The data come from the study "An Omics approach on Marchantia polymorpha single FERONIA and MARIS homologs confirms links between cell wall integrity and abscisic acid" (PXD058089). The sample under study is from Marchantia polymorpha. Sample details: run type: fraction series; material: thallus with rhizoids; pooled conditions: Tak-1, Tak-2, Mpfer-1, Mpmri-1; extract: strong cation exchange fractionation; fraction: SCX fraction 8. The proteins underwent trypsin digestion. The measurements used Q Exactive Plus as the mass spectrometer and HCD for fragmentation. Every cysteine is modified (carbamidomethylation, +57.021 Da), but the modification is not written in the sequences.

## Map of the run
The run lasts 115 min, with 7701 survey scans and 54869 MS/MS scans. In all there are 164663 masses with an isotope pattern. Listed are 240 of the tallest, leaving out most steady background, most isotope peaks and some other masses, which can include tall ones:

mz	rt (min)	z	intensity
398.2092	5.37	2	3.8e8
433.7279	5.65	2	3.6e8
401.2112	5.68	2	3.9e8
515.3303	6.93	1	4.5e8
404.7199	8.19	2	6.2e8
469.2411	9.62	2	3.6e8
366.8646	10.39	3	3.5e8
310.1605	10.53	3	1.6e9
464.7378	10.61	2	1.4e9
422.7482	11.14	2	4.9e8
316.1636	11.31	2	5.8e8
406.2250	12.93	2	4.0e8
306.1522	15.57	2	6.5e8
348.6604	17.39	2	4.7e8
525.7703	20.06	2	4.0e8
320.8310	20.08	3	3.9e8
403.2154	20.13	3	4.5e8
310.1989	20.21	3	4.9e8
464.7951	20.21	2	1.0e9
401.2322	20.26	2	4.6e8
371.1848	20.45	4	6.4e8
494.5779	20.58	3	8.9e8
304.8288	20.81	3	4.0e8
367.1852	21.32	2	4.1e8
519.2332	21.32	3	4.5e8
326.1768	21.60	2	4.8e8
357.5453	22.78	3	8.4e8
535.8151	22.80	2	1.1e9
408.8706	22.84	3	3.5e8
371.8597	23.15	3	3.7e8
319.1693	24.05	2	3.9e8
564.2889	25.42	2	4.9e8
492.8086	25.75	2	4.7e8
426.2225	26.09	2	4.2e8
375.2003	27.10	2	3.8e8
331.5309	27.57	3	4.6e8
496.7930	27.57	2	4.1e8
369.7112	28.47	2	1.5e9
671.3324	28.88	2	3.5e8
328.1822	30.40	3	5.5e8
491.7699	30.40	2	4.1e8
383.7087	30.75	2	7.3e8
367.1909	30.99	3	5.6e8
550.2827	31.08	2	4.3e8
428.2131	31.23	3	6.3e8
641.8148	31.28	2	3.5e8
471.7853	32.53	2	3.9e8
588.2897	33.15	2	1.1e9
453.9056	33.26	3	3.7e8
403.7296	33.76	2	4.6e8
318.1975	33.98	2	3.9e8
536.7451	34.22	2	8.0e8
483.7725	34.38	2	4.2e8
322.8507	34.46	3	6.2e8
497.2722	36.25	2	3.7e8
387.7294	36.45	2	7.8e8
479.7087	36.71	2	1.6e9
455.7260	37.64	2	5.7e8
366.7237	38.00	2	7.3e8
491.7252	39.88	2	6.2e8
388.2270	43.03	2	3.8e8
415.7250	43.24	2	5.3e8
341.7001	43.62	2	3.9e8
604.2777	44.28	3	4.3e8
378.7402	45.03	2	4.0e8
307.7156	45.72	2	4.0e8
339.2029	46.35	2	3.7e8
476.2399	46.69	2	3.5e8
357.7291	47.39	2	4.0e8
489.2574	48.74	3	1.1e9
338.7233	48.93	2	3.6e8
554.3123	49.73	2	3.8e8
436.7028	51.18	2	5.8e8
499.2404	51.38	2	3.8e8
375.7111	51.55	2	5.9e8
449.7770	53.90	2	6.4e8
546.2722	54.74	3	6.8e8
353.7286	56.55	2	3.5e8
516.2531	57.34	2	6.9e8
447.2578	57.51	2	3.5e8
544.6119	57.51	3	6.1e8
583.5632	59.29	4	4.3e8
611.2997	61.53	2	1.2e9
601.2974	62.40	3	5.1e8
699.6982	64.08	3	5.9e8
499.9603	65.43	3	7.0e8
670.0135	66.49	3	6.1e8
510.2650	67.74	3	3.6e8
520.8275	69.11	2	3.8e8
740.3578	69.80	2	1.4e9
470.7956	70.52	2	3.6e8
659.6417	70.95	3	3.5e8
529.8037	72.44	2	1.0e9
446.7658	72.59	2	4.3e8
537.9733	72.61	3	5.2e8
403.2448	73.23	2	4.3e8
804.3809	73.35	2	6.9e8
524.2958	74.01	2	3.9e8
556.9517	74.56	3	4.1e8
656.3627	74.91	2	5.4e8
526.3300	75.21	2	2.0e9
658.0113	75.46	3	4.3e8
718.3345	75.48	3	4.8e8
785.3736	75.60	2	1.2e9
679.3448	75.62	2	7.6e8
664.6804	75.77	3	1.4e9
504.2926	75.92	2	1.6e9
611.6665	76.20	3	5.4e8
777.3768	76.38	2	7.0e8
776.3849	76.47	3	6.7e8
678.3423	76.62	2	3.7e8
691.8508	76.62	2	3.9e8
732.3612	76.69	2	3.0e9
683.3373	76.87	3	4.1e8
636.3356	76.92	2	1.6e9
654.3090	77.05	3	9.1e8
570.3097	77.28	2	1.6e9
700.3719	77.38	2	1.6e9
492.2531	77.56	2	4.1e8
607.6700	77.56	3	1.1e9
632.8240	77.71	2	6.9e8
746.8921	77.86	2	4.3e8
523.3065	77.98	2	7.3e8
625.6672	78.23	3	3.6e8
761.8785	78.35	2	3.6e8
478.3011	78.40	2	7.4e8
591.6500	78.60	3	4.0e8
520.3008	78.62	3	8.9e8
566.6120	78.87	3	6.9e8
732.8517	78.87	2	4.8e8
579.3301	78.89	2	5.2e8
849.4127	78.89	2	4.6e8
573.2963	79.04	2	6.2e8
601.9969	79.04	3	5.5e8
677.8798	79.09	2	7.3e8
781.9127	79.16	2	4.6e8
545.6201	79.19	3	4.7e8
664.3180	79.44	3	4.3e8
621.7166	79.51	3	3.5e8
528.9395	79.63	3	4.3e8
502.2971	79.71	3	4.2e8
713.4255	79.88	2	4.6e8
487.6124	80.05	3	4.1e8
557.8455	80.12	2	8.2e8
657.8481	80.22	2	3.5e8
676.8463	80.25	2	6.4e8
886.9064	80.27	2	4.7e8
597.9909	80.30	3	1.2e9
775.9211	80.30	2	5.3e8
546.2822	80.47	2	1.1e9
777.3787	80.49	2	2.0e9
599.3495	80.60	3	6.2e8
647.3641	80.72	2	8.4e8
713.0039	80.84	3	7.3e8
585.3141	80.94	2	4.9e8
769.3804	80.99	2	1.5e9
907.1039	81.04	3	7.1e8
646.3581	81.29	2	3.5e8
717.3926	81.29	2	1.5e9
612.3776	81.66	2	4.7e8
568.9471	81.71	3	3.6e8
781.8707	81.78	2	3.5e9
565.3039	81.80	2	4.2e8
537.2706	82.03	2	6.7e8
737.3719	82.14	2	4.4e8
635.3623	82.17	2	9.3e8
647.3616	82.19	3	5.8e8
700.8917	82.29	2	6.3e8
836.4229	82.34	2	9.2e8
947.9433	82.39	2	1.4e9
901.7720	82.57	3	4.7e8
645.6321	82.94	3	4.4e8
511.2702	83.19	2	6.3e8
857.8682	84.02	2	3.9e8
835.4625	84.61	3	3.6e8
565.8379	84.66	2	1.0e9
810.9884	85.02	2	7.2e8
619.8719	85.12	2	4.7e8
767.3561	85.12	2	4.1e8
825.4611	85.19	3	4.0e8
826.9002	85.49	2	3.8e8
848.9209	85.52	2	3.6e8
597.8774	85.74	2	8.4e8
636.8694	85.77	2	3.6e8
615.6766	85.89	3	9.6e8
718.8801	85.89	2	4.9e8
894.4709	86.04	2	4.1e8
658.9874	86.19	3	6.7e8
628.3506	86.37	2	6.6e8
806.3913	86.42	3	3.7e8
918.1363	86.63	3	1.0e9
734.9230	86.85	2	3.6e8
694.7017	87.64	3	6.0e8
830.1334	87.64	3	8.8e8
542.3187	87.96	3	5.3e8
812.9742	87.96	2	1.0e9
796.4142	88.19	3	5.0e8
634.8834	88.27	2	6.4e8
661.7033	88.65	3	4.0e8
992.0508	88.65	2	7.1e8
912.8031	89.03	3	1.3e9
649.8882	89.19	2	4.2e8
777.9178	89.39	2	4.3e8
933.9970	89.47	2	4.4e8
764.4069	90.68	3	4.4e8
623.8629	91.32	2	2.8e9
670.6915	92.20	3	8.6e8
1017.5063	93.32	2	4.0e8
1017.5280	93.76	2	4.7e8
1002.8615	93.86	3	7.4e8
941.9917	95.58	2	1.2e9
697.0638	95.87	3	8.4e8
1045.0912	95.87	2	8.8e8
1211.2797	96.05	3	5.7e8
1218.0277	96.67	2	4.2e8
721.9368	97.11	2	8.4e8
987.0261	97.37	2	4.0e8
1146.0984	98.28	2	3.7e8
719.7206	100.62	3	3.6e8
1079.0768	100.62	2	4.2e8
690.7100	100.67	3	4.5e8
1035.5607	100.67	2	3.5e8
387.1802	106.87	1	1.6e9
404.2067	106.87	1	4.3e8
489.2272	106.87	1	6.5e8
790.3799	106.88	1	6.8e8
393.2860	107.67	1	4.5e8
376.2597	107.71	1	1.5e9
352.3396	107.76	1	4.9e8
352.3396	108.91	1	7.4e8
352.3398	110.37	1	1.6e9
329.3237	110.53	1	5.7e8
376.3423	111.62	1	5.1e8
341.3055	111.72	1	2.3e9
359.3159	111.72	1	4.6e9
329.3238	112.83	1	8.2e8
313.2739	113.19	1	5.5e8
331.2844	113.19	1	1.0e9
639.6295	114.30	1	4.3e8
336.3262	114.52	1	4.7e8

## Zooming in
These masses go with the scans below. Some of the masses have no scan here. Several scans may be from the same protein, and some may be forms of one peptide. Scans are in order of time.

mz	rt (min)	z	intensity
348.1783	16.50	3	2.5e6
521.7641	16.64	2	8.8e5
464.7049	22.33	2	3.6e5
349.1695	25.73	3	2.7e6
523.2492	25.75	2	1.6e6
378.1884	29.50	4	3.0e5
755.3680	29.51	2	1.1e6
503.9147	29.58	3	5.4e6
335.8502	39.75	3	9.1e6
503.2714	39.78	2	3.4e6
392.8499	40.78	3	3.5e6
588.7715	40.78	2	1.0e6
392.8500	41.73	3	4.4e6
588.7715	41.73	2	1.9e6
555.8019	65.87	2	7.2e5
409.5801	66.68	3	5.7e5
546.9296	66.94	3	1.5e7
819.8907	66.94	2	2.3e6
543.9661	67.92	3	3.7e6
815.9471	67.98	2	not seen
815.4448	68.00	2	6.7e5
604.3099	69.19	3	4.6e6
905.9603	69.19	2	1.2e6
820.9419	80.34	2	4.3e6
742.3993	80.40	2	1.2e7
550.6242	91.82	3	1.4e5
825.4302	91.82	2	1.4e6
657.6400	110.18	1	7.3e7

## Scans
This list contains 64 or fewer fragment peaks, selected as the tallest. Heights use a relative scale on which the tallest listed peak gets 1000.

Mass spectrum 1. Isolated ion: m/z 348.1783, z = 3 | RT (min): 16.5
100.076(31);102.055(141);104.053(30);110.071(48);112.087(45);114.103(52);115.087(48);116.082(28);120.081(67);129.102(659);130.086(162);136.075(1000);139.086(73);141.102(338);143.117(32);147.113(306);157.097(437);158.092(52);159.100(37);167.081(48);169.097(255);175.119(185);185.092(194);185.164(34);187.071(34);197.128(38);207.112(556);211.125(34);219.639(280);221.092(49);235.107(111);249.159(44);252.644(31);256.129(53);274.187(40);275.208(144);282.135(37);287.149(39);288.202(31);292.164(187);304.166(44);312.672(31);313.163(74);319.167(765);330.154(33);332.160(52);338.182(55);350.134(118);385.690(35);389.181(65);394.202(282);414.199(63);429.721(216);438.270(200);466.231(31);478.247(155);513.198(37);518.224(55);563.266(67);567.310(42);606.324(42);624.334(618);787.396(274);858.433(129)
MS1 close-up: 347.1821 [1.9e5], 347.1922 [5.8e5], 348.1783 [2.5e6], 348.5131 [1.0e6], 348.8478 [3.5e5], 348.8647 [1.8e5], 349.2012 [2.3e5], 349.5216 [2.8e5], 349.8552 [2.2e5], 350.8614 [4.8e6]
Ranked matches: {"SPAYGEYKK": "very strong"}
Peak assignments: 102.055 (E immonium) | 129.102 (y1-H2O) | 130.086 (y1-NH3) | 136.075 (Y immonium) | 141.102 (PA-CO internal) | 147.113 (y1) | 157.097 (a2) | 167.081 (b2-H2O) | 169.097 (PA internal) | 185.092 (b2) | 187.071 (GE internal) | 207.112 (AY-CO internal) | 211.125 (y3-NH3^2) | 219.639 (y3^2) | 221.092 (YG internal) | 235.107 (AY internal) | 256.129 (b3) | 275.208 (y2) | 292.164 (YK internal) | 312.672 (y5^2) | 319.167 (y8^3) | 332.160 (PAY internal) | 350.134 (YGE internal) | 385.690 (y6-NH3^2) | 389.181 (PAYG internal) | 394.202 (y6^2) | 429.721 (y7^2) | 438.270 (y3) | 478.247 (y8^2) | 513.198 (YGEY internal) | 518.224 (PAYGE internal) | 567.310 (y4) | 606.324 (y5-H2O) | 624.334 (y5) | 787.396 (y6) | 858.433 (y7)

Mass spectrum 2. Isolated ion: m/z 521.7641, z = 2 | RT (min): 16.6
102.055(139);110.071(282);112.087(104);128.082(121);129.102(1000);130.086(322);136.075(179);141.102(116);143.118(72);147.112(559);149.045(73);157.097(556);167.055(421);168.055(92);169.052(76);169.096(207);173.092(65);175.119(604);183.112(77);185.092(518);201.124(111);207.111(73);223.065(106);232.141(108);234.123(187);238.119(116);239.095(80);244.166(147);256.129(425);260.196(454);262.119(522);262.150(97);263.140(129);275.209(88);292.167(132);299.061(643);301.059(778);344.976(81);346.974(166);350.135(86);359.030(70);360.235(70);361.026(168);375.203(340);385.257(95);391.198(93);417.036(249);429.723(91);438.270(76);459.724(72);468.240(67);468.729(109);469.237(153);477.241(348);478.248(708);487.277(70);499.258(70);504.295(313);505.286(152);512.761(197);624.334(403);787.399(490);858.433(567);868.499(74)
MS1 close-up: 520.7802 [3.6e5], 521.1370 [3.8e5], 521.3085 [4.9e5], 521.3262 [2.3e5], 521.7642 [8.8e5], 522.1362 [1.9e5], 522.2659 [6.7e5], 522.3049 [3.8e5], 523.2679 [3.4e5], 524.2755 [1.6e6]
The same neutral mass as scan 1, in a different charge state and at about the same time. Recurring here: scan 1's y1, y2, y3, y5, y6, y7, y7^2 and y8^2.
Ranked matches: {"SPAYGEYKK": "very strong"}
Peak assignments: 102.055 (E immonium) | 129.102 (y1-H2O) | 130.086 (y1-NH3) | 136.075 (Y immonium) | 147.112 (y1) | 157.097 (a2) | 185.092 (b2) | 238.119 (b3-H2O) | 256.129 (b3) | 275.209 (y2) | 350.135 (YGE internal) | 429.723 (y7^2) | 438.270 (y3) | 469.237 (y8-H2O^2) | 478.248 (y8^2) | 512.761 (precursor-H2O^2) | 624.334 (y5) | 787.399 (y6) | 858.433 (y7)

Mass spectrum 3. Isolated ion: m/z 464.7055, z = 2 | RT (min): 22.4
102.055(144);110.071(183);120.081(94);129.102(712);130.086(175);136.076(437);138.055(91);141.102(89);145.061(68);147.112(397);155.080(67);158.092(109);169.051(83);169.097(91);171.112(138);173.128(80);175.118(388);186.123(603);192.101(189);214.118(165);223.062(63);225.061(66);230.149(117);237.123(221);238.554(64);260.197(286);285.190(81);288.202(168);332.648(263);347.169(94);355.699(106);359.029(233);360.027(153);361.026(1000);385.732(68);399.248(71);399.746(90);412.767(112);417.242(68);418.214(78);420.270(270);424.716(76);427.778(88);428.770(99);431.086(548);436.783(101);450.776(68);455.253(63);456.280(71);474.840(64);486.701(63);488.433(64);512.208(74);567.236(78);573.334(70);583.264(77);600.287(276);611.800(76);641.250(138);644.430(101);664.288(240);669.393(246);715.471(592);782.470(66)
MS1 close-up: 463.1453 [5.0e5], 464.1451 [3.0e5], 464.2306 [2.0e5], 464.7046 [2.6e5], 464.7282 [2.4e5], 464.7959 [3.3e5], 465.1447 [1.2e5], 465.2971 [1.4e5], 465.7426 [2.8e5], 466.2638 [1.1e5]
Ranked matches: no peptide assigned

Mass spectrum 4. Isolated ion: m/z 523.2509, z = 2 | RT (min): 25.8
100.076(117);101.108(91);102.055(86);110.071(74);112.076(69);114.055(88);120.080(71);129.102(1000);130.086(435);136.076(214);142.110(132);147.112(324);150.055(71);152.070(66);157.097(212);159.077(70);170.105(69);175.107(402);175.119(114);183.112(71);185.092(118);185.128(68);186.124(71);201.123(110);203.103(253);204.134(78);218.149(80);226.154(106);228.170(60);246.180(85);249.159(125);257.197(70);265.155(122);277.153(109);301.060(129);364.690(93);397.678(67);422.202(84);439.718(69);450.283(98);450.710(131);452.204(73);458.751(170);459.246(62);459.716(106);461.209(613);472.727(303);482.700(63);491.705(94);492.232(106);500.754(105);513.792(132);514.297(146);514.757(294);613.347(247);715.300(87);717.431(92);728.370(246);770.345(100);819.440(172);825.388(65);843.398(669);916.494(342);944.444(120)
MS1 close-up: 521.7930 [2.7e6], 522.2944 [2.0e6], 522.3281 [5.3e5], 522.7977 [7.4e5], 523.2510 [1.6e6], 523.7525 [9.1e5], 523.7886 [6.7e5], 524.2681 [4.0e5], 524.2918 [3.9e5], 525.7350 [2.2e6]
Ranked matches: {"TTDDYFRK": "very strong"}
Peak assignments: 101.108 (K immonium) | 120.080 (F immonium) | 129.102 (y1-H2O) | 130.086 (y1-NH3) | 136.076 (Y immonium) | 147.112 (y1) | 175.107 (a2) | 185.092 (b2-H2O) | 203.103 (b2) | 364.690 (y5^2) | 422.202 (y6^2) | 450.283 (y3) | 472.727 (y7^2) | 613.347 (y4) | 728.370 (y5) | 825.388 (y6-H2O) | 843.398 (y6) | 944.444 (y7)

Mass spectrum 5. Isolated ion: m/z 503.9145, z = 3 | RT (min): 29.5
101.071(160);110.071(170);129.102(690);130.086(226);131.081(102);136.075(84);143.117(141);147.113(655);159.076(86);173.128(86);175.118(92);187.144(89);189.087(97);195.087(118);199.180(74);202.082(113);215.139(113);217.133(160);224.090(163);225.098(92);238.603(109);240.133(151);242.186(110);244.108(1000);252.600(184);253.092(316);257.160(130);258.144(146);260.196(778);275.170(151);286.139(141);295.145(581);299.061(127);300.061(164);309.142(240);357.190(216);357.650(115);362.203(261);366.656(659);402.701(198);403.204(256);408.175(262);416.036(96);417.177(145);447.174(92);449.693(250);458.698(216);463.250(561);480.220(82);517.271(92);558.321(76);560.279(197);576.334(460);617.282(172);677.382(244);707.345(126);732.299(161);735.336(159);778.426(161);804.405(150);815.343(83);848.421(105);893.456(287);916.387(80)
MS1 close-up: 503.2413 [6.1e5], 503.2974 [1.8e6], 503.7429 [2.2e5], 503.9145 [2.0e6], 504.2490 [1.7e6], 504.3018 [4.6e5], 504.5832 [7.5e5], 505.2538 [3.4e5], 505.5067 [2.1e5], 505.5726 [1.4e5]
Ranked matches: {"DHGHGIDTTLTSQK": "very strong"}
Peak assignments: 101.071 (Q immonium) | 110.071 (H immonium) | 129.102 (y1-H2O) | 130.086 (y1-NH3) | 147.113 (y1) | 187.144 (TL-CO internal) | 189.087 (TS internal) | 195.087 (HG internal) | 215.139 (TL internal) | 224.090 (b4^2) | 225.098 (a2) | 252.600 (b5^2) | 253.092 (b2) | 257.160 (y2-H2O) | 258.144 (y2-NH3) | 275.170 (y2) | 286.139 (GID internal) | 309.142 (b6^2) | 357.650 (b7-H2O^2) | 362.203 (y3) | 366.656 (b7^2) | 408.175 (b8-H2O^2) | 417.177 (b8^2) | 447.174 (b4) | 458.698 (b9-H2O^2) | 463.250 (y4) | 558.321 (y5-H2O) | 576.334 (y5) | 617.282 (b6) | 677.382 (y6) | 732.299 (b7) | 778.426 (y7) | 815.343 (b8-H2O) | 893.456 (y8) | 916.387 (b9-H2O)

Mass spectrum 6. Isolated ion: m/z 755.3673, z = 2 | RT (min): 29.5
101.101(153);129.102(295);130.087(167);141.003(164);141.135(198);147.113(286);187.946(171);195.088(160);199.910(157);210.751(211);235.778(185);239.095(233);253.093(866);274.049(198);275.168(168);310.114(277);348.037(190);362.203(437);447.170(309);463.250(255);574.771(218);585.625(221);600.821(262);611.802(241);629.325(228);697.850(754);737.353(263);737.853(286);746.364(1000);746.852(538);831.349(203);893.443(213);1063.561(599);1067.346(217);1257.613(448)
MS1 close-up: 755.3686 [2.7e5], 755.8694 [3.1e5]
The same neutral mass as scan 5, in a different charge state and at about the same time. The peaks in common include that scan's b2, b4, y1, y2, y3 and y4.
Ranked matches: {"DHGHGIDTTLTSQK": "very strong"}
Peak assignments: 129.102 (y1-H2O) | 130.087 (y1-NH3) | 147.113 (y1) | 195.088 (HG internal) | 253.093 (b2) | 275.168 (y2) | 310.114 (b3) | 362.203 (y3) | 447.170 (b4) | 463.250 (y4) | 574.771 (b11^2) | 600.821 (y11^2) | 629.325 (y12^2) | 697.850 (y13^2) | 746.364 (precursor-H2O^2) | 746.852 (precursor-NH3^2) | 1063.561 (y10)

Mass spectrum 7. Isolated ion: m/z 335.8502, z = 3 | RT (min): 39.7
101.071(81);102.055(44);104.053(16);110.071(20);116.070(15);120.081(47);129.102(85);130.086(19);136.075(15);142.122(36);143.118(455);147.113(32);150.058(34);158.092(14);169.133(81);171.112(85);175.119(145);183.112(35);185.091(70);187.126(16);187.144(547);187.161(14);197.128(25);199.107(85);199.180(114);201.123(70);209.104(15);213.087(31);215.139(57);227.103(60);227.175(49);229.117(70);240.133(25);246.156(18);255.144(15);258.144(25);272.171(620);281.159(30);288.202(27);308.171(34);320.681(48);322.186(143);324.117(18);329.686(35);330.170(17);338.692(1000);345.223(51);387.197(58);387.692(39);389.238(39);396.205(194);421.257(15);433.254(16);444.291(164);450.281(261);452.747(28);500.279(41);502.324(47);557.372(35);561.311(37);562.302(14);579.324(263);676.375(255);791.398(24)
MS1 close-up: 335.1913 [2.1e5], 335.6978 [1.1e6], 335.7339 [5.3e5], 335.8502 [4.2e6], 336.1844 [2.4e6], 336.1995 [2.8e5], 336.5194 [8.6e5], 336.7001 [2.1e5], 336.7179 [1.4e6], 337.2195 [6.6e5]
Ranked matches: {"TIDPEKFR": "very strong"}
Peak assignments: 102.055 (E immonium) | 120.081 (F immonium) | 158.092 (y1-NH3) | 175.119 (y1) | 185.091 (DP-CO internal) | 187.144 (a2) | 197.128 (b2-H2O) | 199.107 (PE-CO internal) | 201.123 (ID-CO internal) | 213.087 (DP internal) | 215.139 (b2) | 227.103 (PE internal) | 229.117 (ID internal) | 240.133 (EK-H2O internal) | 258.144 (EK internal) | 281.159 (y4-H2O^2) | 322.186 (y2) | 329.686 (y5-H2O^2) | 338.692 (y5^2) | 387.197 (y6-H2O^2) | 387.692 (y6-NH3^2) | 396.205 (y6^2) | 433.254 (y3-NH3) | 450.281 (y3) | 452.747 (y7^2) | 561.311 (y4-H2O) | 562.302 (y4-NH3) | 579.324 (y4) | 676.375 (y5) | 791.398 (y6)

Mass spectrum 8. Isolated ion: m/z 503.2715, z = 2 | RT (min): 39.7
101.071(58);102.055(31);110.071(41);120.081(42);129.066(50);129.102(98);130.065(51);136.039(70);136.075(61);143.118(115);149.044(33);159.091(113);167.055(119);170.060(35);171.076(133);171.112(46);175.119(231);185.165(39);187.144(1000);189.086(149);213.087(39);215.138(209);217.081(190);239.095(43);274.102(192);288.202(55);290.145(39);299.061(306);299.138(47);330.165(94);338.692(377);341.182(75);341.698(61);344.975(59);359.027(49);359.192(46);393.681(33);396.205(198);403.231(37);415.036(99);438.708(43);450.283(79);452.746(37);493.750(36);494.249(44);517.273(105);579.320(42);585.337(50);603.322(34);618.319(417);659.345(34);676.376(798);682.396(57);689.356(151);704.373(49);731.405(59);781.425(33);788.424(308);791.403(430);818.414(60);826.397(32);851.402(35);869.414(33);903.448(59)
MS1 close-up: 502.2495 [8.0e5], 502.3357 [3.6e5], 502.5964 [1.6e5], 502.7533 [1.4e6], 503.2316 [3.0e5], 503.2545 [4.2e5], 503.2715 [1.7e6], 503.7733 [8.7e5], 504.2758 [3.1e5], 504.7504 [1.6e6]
The same neutral mass as scan 7, at another charge and at about the same time. Recurring here: scan 7's y1, y3, y4, y5, y5^2, y6, y6^2 and y7^2.
Ranked matches: {"TIDPEKFR": "very strong"}
Peak assignments: 102.055 (E immonium) | 120.081 (F immonium) | 175.119 (y1) | 187.144 (a2) | 213.087 (DP internal) | 215.138 (b2) | 330.165 (b3) | 338.692 (y5^2) | 396.205 (y6^2) | 450.283 (y3) | 452.746 (y7^2) | 579.320 (y4) | 659.345 (y5-NH3) | 676.376 (y5) | 791.403 (y6)

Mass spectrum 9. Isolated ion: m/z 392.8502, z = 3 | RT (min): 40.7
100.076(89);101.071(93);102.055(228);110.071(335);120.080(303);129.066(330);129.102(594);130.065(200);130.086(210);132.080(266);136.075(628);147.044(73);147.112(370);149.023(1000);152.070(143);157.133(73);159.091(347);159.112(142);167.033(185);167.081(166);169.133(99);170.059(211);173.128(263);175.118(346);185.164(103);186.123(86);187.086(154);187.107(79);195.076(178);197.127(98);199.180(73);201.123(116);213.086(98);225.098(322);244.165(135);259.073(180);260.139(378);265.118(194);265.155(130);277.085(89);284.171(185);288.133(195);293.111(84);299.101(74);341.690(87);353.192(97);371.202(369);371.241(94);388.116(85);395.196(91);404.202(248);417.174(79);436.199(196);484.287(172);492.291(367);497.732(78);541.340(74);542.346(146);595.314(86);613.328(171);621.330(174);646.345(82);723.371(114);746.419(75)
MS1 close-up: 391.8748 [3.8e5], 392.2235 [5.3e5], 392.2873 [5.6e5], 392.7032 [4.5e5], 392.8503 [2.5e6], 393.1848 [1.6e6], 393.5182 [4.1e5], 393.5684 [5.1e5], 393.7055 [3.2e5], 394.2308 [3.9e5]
Ranked matches: {"TWEM[+15.9949]ELSHK": "very strong"}
Peak assignments: 102.055 (E immonium) | 110.071 (H immonium) | 129.102 (y1-H2O) | 130.086 (y1-NH3) | 147.112 (y1) | 159.091 (W immonium) | 260.139 (a2) | 284.171 (y2) | 288.133 (b2) | 353.192 (y3-H2O) | 371.202 (y3) | 417.174 (b3) | 436.199 (y7-H2O^2) | 484.287 (y4) | 595.314 (y5-H2O) | 613.328 (y5)

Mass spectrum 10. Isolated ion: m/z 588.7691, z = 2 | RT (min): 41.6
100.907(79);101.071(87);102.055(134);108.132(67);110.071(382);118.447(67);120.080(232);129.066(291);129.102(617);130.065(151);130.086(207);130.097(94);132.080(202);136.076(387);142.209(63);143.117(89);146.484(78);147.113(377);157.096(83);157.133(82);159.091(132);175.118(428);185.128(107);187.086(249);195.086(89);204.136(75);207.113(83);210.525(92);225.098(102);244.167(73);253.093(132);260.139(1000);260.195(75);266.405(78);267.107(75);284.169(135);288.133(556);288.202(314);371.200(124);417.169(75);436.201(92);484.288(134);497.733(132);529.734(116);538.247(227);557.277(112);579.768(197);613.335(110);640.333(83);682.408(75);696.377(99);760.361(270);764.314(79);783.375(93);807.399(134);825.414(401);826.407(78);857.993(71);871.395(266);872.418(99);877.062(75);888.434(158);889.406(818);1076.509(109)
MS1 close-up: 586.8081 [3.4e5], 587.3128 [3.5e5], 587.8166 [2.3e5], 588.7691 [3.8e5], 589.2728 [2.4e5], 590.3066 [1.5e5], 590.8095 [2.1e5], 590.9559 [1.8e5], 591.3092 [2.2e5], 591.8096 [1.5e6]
The same neutral mass as scan 9, at another charge. Shared peaks include that scan's b2, b3, y1, y2, y3, y4 and y5.
Ranked matches: {"TWEM[+15.9949]ELSHK": "very strong"}
Peak assignments: 102.055 (E immonium) | 110.071 (H immonium) | 129.102 (y1-H2O) | 130.086 (y1-NH3) | 147.113 (y1) | 159.091 (W immonium) | 225.098 (SH internal) | 260.139 (a2) | 284.169 (y2) | 288.133 (b2) | 371.200 (y3) | 417.169 (b3) | 436.201 (y7-H2O^2) | 484.288 (y4) | 529.734 (y8-NH3^2) | 538.247 (y8^2) | 579.768 (precursor-H2O^2) | 613.335 (y5) | 760.361 (y6) | 871.395 (y7-H2O) | 889.406 (y7)

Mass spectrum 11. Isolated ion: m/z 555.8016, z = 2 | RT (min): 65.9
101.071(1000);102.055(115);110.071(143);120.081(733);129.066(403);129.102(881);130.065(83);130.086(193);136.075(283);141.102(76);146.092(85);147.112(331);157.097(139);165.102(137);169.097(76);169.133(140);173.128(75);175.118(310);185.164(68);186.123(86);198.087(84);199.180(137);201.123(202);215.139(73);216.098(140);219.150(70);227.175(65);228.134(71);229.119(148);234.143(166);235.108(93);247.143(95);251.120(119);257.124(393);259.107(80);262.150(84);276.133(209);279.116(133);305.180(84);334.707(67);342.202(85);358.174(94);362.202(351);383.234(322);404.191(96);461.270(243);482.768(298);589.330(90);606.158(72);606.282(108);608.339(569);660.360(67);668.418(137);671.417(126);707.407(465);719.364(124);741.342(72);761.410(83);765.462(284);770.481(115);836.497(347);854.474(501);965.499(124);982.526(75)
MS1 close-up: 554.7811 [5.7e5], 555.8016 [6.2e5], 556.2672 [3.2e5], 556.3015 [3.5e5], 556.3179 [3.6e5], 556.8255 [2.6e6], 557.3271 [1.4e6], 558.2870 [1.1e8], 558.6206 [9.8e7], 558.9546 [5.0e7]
Ranked matches: {"GAQFVFVGASK": "very strong"}
Peak assignments: 101.071 (a2) | 120.081 (F immonium) | 129.066 (b2) | 129.102 (y1-H2O) | 130.086 (y1-NH3) | 147.112 (y1) | 157.097 (VG internal) | 198.087 (GAS-H2O internal) | 216.098 (GAS internal) | 219.150 (FV-CO internal) | 228.134 (VGA internal) | 234.143 (y2) | 247.143 (FV internal) | 257.124 (b3) | 276.133 (QF internal) | 305.180 (y3) | 362.202 (y4) | 404.191 (b4) | 461.270 (y5) | 482.768 (y9-H2O^2) | 608.339 (y6) | 707.407 (y7) | 854.474 (y8) | 965.499 (y9-NH3) | 982.526 (y9)

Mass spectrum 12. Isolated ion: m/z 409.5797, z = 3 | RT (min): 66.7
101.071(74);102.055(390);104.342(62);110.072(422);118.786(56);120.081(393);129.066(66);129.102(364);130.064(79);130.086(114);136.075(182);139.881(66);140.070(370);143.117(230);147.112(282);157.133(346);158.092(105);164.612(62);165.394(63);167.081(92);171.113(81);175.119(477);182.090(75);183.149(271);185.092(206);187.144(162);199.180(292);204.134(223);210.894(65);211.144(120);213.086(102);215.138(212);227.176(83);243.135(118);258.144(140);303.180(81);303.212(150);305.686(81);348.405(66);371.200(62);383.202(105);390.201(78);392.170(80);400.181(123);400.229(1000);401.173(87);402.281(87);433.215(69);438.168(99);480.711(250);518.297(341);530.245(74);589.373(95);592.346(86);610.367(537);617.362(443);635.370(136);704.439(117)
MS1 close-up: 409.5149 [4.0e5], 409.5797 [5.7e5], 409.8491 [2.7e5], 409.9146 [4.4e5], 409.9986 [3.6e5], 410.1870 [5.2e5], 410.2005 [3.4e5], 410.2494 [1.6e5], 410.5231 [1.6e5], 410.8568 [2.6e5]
Ranked matches: {"KEFIVPLPQR": "very strong"}
Peak assignments: 101.071 (Q immonium) | 102.055 (E immonium) | 120.081 (F immonium) | 158.092 (y1-NH3) | 175.119 (y1) | 258.144 (b2) | 303.180 (y2) | 305.686 (y5^2) | 383.202 (y3-NH3) | 390.201 (EFI internal) | 400.229 (y3) | 518.297 (b4) | 589.373 (a5) | 610.367 (y5) | 617.362 (b5)

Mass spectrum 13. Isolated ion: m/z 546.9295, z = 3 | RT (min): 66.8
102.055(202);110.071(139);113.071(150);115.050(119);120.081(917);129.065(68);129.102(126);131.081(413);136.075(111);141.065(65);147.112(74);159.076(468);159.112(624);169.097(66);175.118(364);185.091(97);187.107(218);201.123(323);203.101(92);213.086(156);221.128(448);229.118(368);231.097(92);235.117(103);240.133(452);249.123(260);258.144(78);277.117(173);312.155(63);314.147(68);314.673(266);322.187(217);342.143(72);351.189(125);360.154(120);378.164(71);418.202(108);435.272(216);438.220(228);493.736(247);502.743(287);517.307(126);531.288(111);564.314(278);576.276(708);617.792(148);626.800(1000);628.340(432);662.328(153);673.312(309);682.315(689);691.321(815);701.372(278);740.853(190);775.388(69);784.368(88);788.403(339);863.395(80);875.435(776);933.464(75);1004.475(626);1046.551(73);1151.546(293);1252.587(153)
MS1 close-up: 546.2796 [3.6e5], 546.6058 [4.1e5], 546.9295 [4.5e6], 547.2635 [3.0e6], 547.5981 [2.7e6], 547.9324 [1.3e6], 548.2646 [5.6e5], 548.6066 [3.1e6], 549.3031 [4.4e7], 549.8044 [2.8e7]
Ranked matches: {"ASVETFESSHEIFR": "very strong"}
Peak assignments: 102.055 (E immonium) | 110.071 (H immonium) | 120.081 (F immonium) | 131.081 (a2) | 141.065 (b2-H2O) | 159.076 (b2) | 159.112 (SV-CO internal) | 169.097 (SV-H2O internal) | 175.118 (y1) | 187.107 (SV internal) | 201.123 (VE-CO internal) | 203.101 (ET-CO internal) | 213.086 (ET-H2O internal) | 221.128 (TF-CO internal) | 229.118 (VE internal) | 231.097 (ET internal) | 240.133 (b3-H2O) | 249.123 (TF internal) | 258.144 (b3) | 277.117 (FE internal) | 322.187 (y2) | 351.189 (y5^2) | 360.154 (ETF-H2O internal) | 378.164 (ETF internal) | 435.272 (y3) | 438.220 (y7^2) | 493.736 (y8-H2O^2) | 502.743 (y8^2) | 564.314 (y4) | 576.276 (y9^2) | 617.792 (y10-H2O^2) | 626.800 (y10^2) | 682.315 (y11-H2O^2) | 691.321 (y11^2) | 701.372 (y5) | 740.853 (y12^2) | 784.368 (y13^2) | 788.403 (y6) | 875.435 (y7) | 1004.475 (y8) | 1151.546 (y9) | 1252.587 (y10)

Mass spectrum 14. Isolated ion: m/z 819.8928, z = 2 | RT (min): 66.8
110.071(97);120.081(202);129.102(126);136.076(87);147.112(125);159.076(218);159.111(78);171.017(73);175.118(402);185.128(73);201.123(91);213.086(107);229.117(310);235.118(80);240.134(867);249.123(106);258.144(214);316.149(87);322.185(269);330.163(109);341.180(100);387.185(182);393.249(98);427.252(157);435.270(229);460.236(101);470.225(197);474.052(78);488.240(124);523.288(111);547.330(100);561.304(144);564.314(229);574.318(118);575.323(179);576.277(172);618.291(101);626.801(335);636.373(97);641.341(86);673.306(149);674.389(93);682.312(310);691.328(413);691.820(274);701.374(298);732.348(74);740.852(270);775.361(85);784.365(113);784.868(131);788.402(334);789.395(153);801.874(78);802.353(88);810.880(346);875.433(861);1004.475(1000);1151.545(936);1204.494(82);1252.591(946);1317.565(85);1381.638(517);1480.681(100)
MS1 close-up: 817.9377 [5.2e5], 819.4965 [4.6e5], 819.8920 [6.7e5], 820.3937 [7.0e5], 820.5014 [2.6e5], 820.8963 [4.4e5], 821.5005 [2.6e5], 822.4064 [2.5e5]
The same neutral mass as scan 13, in a different charge state and at about the same time. Shared peaks include scan 13's y8, y9, y9^2, y10, y10^2, y11^2, y12^2 and y13^2.
Ranked matches: {"ASVETFESSHEIFR": "very strong"}
Peak assignments: 110.071 (H immonium) | 120.081 (F immonium) | 159.076 (b2) | 175.118 (y1) | 201.123 (VE-CO internal) | 229.117 (VE internal) | 240.134 (b3-H2O) | 249.123 (TF internal) | 258.144 (b3) | 316.149 (SVE internal) | 322.185 (y2) | 330.163 (VET internal) | 387.185 (b4) | 435.270 (y3) | 460.236 (a5) | 470.225 (b5-H2O) | 488.240 (b5) | 564.314 (y4) | 576.277 (y9^2) | 618.291 (y10-NH3^2) | 626.801 (y10^2) | 682.312 (y11-H2O^2) | 691.328 (y11^2) | 701.374 (y5) | 732.348 (y12-NH3^2) | 740.852 (y12^2) | 775.361 (y13-H2O^2) | 784.365 (y13^2) | 784.868 (y13^2 iso1) | 788.402 (y6) | 810.880 (precursor-H2O^2) | 875.433 (y7) | 1004.475 (y8) | 1151.545 (y9) | 1204.494 (b11) | 1252.591 (y10) | 1381.638 (y11) | 1480.681 (y12)

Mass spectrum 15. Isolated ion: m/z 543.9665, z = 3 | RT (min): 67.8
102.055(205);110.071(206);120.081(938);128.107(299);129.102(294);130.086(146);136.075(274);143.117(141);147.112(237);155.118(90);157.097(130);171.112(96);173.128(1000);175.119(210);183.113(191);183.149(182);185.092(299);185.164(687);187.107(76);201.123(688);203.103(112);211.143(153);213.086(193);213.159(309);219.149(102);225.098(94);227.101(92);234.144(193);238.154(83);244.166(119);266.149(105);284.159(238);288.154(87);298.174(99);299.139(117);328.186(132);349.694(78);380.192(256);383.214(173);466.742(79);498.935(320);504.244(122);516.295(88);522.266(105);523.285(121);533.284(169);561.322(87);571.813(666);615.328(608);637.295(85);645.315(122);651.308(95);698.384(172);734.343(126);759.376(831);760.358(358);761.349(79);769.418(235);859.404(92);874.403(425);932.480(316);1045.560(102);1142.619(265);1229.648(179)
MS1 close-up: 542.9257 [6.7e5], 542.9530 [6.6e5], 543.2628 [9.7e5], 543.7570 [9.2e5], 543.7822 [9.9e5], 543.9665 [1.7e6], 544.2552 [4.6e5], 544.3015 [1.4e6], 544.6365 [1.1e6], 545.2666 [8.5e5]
Ranked matches: {"VTTVSPLYAHDVLSK": "very strong"}
Peak assignments: 110.071 (H immonium) | 129.102 (y1-H2O) | 130.086 (y1-NH3) | 136.075 (Y immonium) | 147.112 (y1) | 157.097 (SP-CO internal) | 173.128 (a2) | 183.113 (b2-H2O) | 183.149 (PL-CO internal) | 185.092 (SP internal) | 187.107 (VS internal) | 201.123 (b2) | 203.103 (TT internal) | 211.143 (PL internal) | 234.144 (y2) | 284.159 (b3-H2O) | 288.154 (TVS internal) | 298.174 (SPL internal) | 349.694 (y6^2) | 466.742 (y8^2) | 523.285 (y9^2) | 561.322 (y5) | 571.813 (y10^2) | 615.328 (y11^2) | 698.384 (y6) | 769.418 (y7) | 932.480 (y8) | 1045.560 (y9) | 1142.619 (y10) | 1229.648 (y11)
Likely co-fragmented peptide: VLDPENPFR, 2+, precursor 543.78. Ions: 175.119 (y1) | 213.159 (b2) | 328.186 (b3) | 533.284 (y4) | 759.376 (y6) | 874.403 (y7)

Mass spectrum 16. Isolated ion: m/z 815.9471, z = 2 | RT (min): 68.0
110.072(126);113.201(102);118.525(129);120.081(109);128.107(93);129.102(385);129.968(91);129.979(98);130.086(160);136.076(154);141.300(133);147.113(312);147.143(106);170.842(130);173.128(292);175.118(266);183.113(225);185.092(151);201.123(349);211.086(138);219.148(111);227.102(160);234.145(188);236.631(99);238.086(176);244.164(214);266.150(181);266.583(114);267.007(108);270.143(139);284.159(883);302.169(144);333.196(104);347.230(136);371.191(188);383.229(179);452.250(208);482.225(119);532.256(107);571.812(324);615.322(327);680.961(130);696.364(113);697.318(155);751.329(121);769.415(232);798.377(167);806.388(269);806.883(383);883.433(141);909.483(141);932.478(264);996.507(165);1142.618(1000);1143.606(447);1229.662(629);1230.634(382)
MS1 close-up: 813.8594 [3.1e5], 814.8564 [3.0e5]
Ranked matches: {"VTTVSPLYAHDVLSK as its M+1 isotope": "very strong"}
Peak assignments: 110.072 (H immonium) | 129.102 (y1-H2O) | 130.086 (y1-NH3) | 136.076 (Y immonium) | 147.113 (y1) | 173.128 (a2) | 183.113 (b2-H2O) | 185.092 (SP internal) | 201.123 (b2) | 234.145 (y2) | 284.159 (b3-H2O) | 302.169 (b3) | 347.230 (y3) | 383.229 (b4-H2O) | 571.812 (y10^2) | 615.322 (y11^2) | 769.415 (y7) | 932.478 (y8) | 1142.618 (y10) | 1229.662 (y11)

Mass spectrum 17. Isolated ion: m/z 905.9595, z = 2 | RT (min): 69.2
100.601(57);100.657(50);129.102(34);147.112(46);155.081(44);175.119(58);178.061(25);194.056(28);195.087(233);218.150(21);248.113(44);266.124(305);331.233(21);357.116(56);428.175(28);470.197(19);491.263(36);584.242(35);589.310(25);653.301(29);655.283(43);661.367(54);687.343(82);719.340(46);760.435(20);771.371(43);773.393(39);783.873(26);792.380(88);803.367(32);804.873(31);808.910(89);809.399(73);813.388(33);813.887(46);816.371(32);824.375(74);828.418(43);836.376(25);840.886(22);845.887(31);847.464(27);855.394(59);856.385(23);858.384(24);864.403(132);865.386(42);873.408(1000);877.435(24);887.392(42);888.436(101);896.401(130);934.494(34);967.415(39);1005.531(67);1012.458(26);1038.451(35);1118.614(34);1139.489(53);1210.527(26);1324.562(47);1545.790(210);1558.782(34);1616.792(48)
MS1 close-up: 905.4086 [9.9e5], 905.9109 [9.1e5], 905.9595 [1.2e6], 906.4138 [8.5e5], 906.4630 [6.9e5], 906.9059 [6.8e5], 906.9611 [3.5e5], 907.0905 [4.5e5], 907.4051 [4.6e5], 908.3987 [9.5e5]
Ranked matches: {"GHAPTNDIASSVGICIAK": "very strong"}
Peak assignments: 129.102 (y1-H2O) | 147.112 (y1) | 195.087 (b2) | 218.150 (y2) | 248.113 (b3-H2O) | 266.124 (b3) | 331.233 (y3) | 428.175 (PTND internal) | 491.263 (y4) | 661.367 (y6) | 760.435 (y7) | 773.393 (y15^2) | 808.910 (y16^2) | 847.464 (y8) | 877.435 (y17^2) | 934.494 (y9) | 1005.531 (y10) | 1118.614 (y11) | 1545.790 (y15)

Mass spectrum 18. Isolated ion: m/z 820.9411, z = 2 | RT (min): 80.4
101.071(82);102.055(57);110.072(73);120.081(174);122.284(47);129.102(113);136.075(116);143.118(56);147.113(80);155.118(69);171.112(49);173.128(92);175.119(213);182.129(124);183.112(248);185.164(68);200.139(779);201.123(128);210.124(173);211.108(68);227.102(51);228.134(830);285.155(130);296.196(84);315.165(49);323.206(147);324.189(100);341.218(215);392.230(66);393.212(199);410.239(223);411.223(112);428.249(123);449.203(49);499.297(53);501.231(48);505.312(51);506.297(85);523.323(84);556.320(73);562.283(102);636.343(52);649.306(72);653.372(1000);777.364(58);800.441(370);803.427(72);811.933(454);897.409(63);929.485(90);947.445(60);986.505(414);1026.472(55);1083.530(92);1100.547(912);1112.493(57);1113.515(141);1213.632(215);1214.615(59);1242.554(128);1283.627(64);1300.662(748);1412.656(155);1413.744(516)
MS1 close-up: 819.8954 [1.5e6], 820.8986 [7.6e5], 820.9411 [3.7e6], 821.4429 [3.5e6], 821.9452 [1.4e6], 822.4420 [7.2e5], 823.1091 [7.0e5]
Ranked matches: {"QVISINGEFPGPNIR": "very strong"}
Peak assignments: 101.071 (a1) | 102.055 (E immonium) | 120.081 (F immonium) | 173.128 (IS-CO internal) | 175.119 (y1) | 183.112 (IS-H2O internal) | 200.139 (a2) | 201.123 (IS internal) | 210.124 (b2-H2O) | 211.108 (b2-NH3) | 228.134 (b2) | 285.155 (ING internal) | 315.165 (SIN internal) | 323.206 (b3-H2O) | 324.189 (b3-NH3) | 341.218 (b3) | 410.239 (b4-H2O) | 411.223 (b4-NH3) | 428.249 (b4) | 499.297 (y4) | 523.323 (b5-H2O) | 556.320 (y5) | 636.343 (y6-NH3) | 653.372 (y6) | 800.441 (y7) | 811.933 (precursor-H2O^2) | 929.485 (y8) | 986.505 (y9) | 1100.547 (y10) | 1213.632 (y11) | 1283.627 (y12-NH3) | 1300.662 (y12) | 1413.744 (y13)

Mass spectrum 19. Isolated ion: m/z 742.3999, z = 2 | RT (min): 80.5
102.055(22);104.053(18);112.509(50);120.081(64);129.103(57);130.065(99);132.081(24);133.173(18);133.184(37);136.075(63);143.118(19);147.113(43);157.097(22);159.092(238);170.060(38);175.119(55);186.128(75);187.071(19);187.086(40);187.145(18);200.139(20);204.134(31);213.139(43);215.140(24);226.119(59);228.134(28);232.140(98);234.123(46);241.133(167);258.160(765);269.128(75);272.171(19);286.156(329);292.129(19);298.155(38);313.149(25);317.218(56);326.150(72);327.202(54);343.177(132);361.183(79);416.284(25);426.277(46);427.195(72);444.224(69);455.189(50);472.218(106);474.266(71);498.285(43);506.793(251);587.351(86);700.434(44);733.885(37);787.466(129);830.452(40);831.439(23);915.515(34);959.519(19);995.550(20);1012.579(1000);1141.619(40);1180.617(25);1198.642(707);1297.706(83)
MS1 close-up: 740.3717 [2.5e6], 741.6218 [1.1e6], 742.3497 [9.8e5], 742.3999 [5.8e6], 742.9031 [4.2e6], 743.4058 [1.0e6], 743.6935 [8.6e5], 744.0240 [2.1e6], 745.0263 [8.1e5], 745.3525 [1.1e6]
Ranked matches: {"WVGEPQSLLIEGR": "very strong"}
Peak assignments: 102.055 (E immonium) | 129.103 (VG-CO internal) | 157.097 (VG internal) | 159.092 (W immonium) | 175.119 (y1) | 187.071 (GE internal) | 226.119 (PQ internal) | 232.140 (y2) | 258.160 (a2) | 286.156 (b2) | 313.149 (PQS internal) | 343.177 (b3) | 361.183 (y3) | 444.224 (a4) | 472.218 (b4) | 474.266 (y4) | 498.285 (y9-NH3^2) | 506.793 (y9^2) | 587.351 (y5) | 700.434 (y6) | 733.885 (precursor-NH3^2) | 787.466 (y7) | 995.550 (y9-NH3) | 1012.579 (y9) | 1141.619 (y10) | 1198.642 (y11) | 1297.706 (y12)

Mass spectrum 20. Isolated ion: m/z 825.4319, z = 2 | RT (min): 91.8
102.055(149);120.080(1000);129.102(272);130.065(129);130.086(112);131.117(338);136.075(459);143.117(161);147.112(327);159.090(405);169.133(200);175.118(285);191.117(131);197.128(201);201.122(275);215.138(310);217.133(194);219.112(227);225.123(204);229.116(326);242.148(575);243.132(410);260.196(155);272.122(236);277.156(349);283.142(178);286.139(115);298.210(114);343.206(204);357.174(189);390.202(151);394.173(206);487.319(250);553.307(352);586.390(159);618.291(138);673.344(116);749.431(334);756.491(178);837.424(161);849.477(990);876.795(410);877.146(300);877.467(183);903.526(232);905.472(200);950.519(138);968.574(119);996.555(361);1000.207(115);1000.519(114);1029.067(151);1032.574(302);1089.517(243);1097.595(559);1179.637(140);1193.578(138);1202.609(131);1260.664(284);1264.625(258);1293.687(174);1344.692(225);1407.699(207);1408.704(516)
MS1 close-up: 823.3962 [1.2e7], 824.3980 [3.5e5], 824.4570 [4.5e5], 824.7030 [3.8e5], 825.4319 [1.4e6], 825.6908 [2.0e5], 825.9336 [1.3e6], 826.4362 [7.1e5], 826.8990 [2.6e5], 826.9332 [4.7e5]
Ranked matches: {"LQDNFEM[+15.9949]GLVNLLK": "very strong"}
Peak assignments: 102.055 (E immonium) | 120.080 (F immonium) | 129.102 (y1-H2O) | 130.086 (y1-NH3) | 147.112 (y1) | 225.123 (b2-NH3) | 242.148 (b2) | 260.196 (y2) | 357.174 (b3) | 487.319 (y4) | 586.390 (y5) | 618.291 (b5) | 756.491 (y7) | 903.526 (y8) | 968.574 (y9-CH4SO) | 1032.574 (y9) | 1179.637 (y10) | 1293.687 (y11) | 1408.704 (y12)

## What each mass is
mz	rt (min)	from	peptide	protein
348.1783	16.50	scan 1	SPAYGEYKK	Pathogen-related protein (A0A176VDQ5)
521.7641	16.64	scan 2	SPAYGEYKK	Pathogen-related protein (A0A176VDQ5)
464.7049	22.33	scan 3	unlabelled	-
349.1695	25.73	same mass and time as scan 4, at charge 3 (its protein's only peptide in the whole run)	TTDDYFRK	Fe2OG dioxygenase domain-containing protein (A0A2R6XJD5) (rests on one peptide)
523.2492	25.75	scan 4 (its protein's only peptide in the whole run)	TTDDYFRK	Fe2OG dioxygenase domain-containing protein (A0A2R6XJD5) (rests on one peptide)
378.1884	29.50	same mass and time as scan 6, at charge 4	DHGHGIDTTLTSQK	starch synthase (A0A2R6XGP8)
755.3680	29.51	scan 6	DHGHGIDTTLTSQK	starch synthase (A0A2R6XGP8)
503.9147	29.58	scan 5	DHGHGIDTTLTSQK	starch synthase (A0A2R6XGP8)
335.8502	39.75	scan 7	TIDPEKFR	Pathogen-related protein (A0A176VDQ5)
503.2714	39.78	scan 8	TIDPEKFR	Pathogen-related protein (A0A176VDQ5)
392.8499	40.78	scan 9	TWEM[+15.9949]ELSHK	Pathogen-related protein (A0A176VDQ5)
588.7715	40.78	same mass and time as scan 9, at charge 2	TWEM[+15.9949]ELSHK	Pathogen-related protein (A0A176VDQ5)
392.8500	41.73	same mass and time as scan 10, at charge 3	TWEM[+15.9949]ELSHK	Pathogen-related protein (A0A176VDQ5)
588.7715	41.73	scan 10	TWEM[+15.9949]ELSHK	Pathogen-related protein (A0A176VDQ5)
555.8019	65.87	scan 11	GAQFVFVGASK	starch synthase (A0A2R6XGP8)
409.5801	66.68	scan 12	KEFIVPLPQR	L-ascorbate oxidase (A0AAF6BG05)
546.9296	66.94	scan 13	ASVETFESSHEIFR	Pathogen-related protein (A0A176VDQ5)
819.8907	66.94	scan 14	ASVETFESSHEIFR	Pathogen-related protein (A0A176VDQ5)
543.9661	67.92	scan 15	VTTVSPLYAHDVLSK	starch synthase (A0A2R6XGP8)
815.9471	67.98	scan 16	VTTVSPLYAHDVLSK as its M+1 isotope	starch synthase (A0A2R6XGP8)
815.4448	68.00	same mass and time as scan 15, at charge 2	VTTVSPLYAHDVLSK	starch synthase (A0A2R6XGP8)
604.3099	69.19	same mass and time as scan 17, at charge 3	GHAPTNDIASSVGICIAK	Pathogen-related protein (A0A176VDQ5)
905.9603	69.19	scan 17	GHAPTNDIASSVGICIAK	Pathogen-related protein (A0A176VDQ5)
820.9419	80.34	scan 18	QVISINGEFPGPNIR	L-ascorbate oxidase (A0AAF6BG05)
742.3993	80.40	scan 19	WVGEPQSLLIEGR	L-ascorbate oxidase (A0AAF6BG05)
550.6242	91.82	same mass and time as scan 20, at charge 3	LQDNFEM[+15.9949]GLVNLLK	starch synthase (A0A2R6XGP8)
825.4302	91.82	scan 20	LQDNFEM[+15.9949]GLVNLLK	starch synthase (A0A2R6XGP8)
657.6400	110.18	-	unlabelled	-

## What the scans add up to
- Scans 1, 2, 7, 8, 9, 10, 13, 14 and 17: 5 peptides of Pathogen-related protein (AXG93_2623s1010, A0A176VDQ5). These scans cover residues 75-83, 91-98, 135-148, 185-202 and 231-239 of its 252 residues.
- Scans 5, 6, 11, 15, 16 and 20: 4 peptides of starch synthase (MARPO_0015s0090, A0A2R6XGP8). These scans cover residues 430-443, 452-480 and 564-574 of its 725 residues.
- Scans 12, 18 and 19: 3 peptides of L-ascorbate oxidase (Mp_5g07740, A0AAF6BG05). These scans cover residues 45-59, 185-197 and 349-358 of its 569 residues.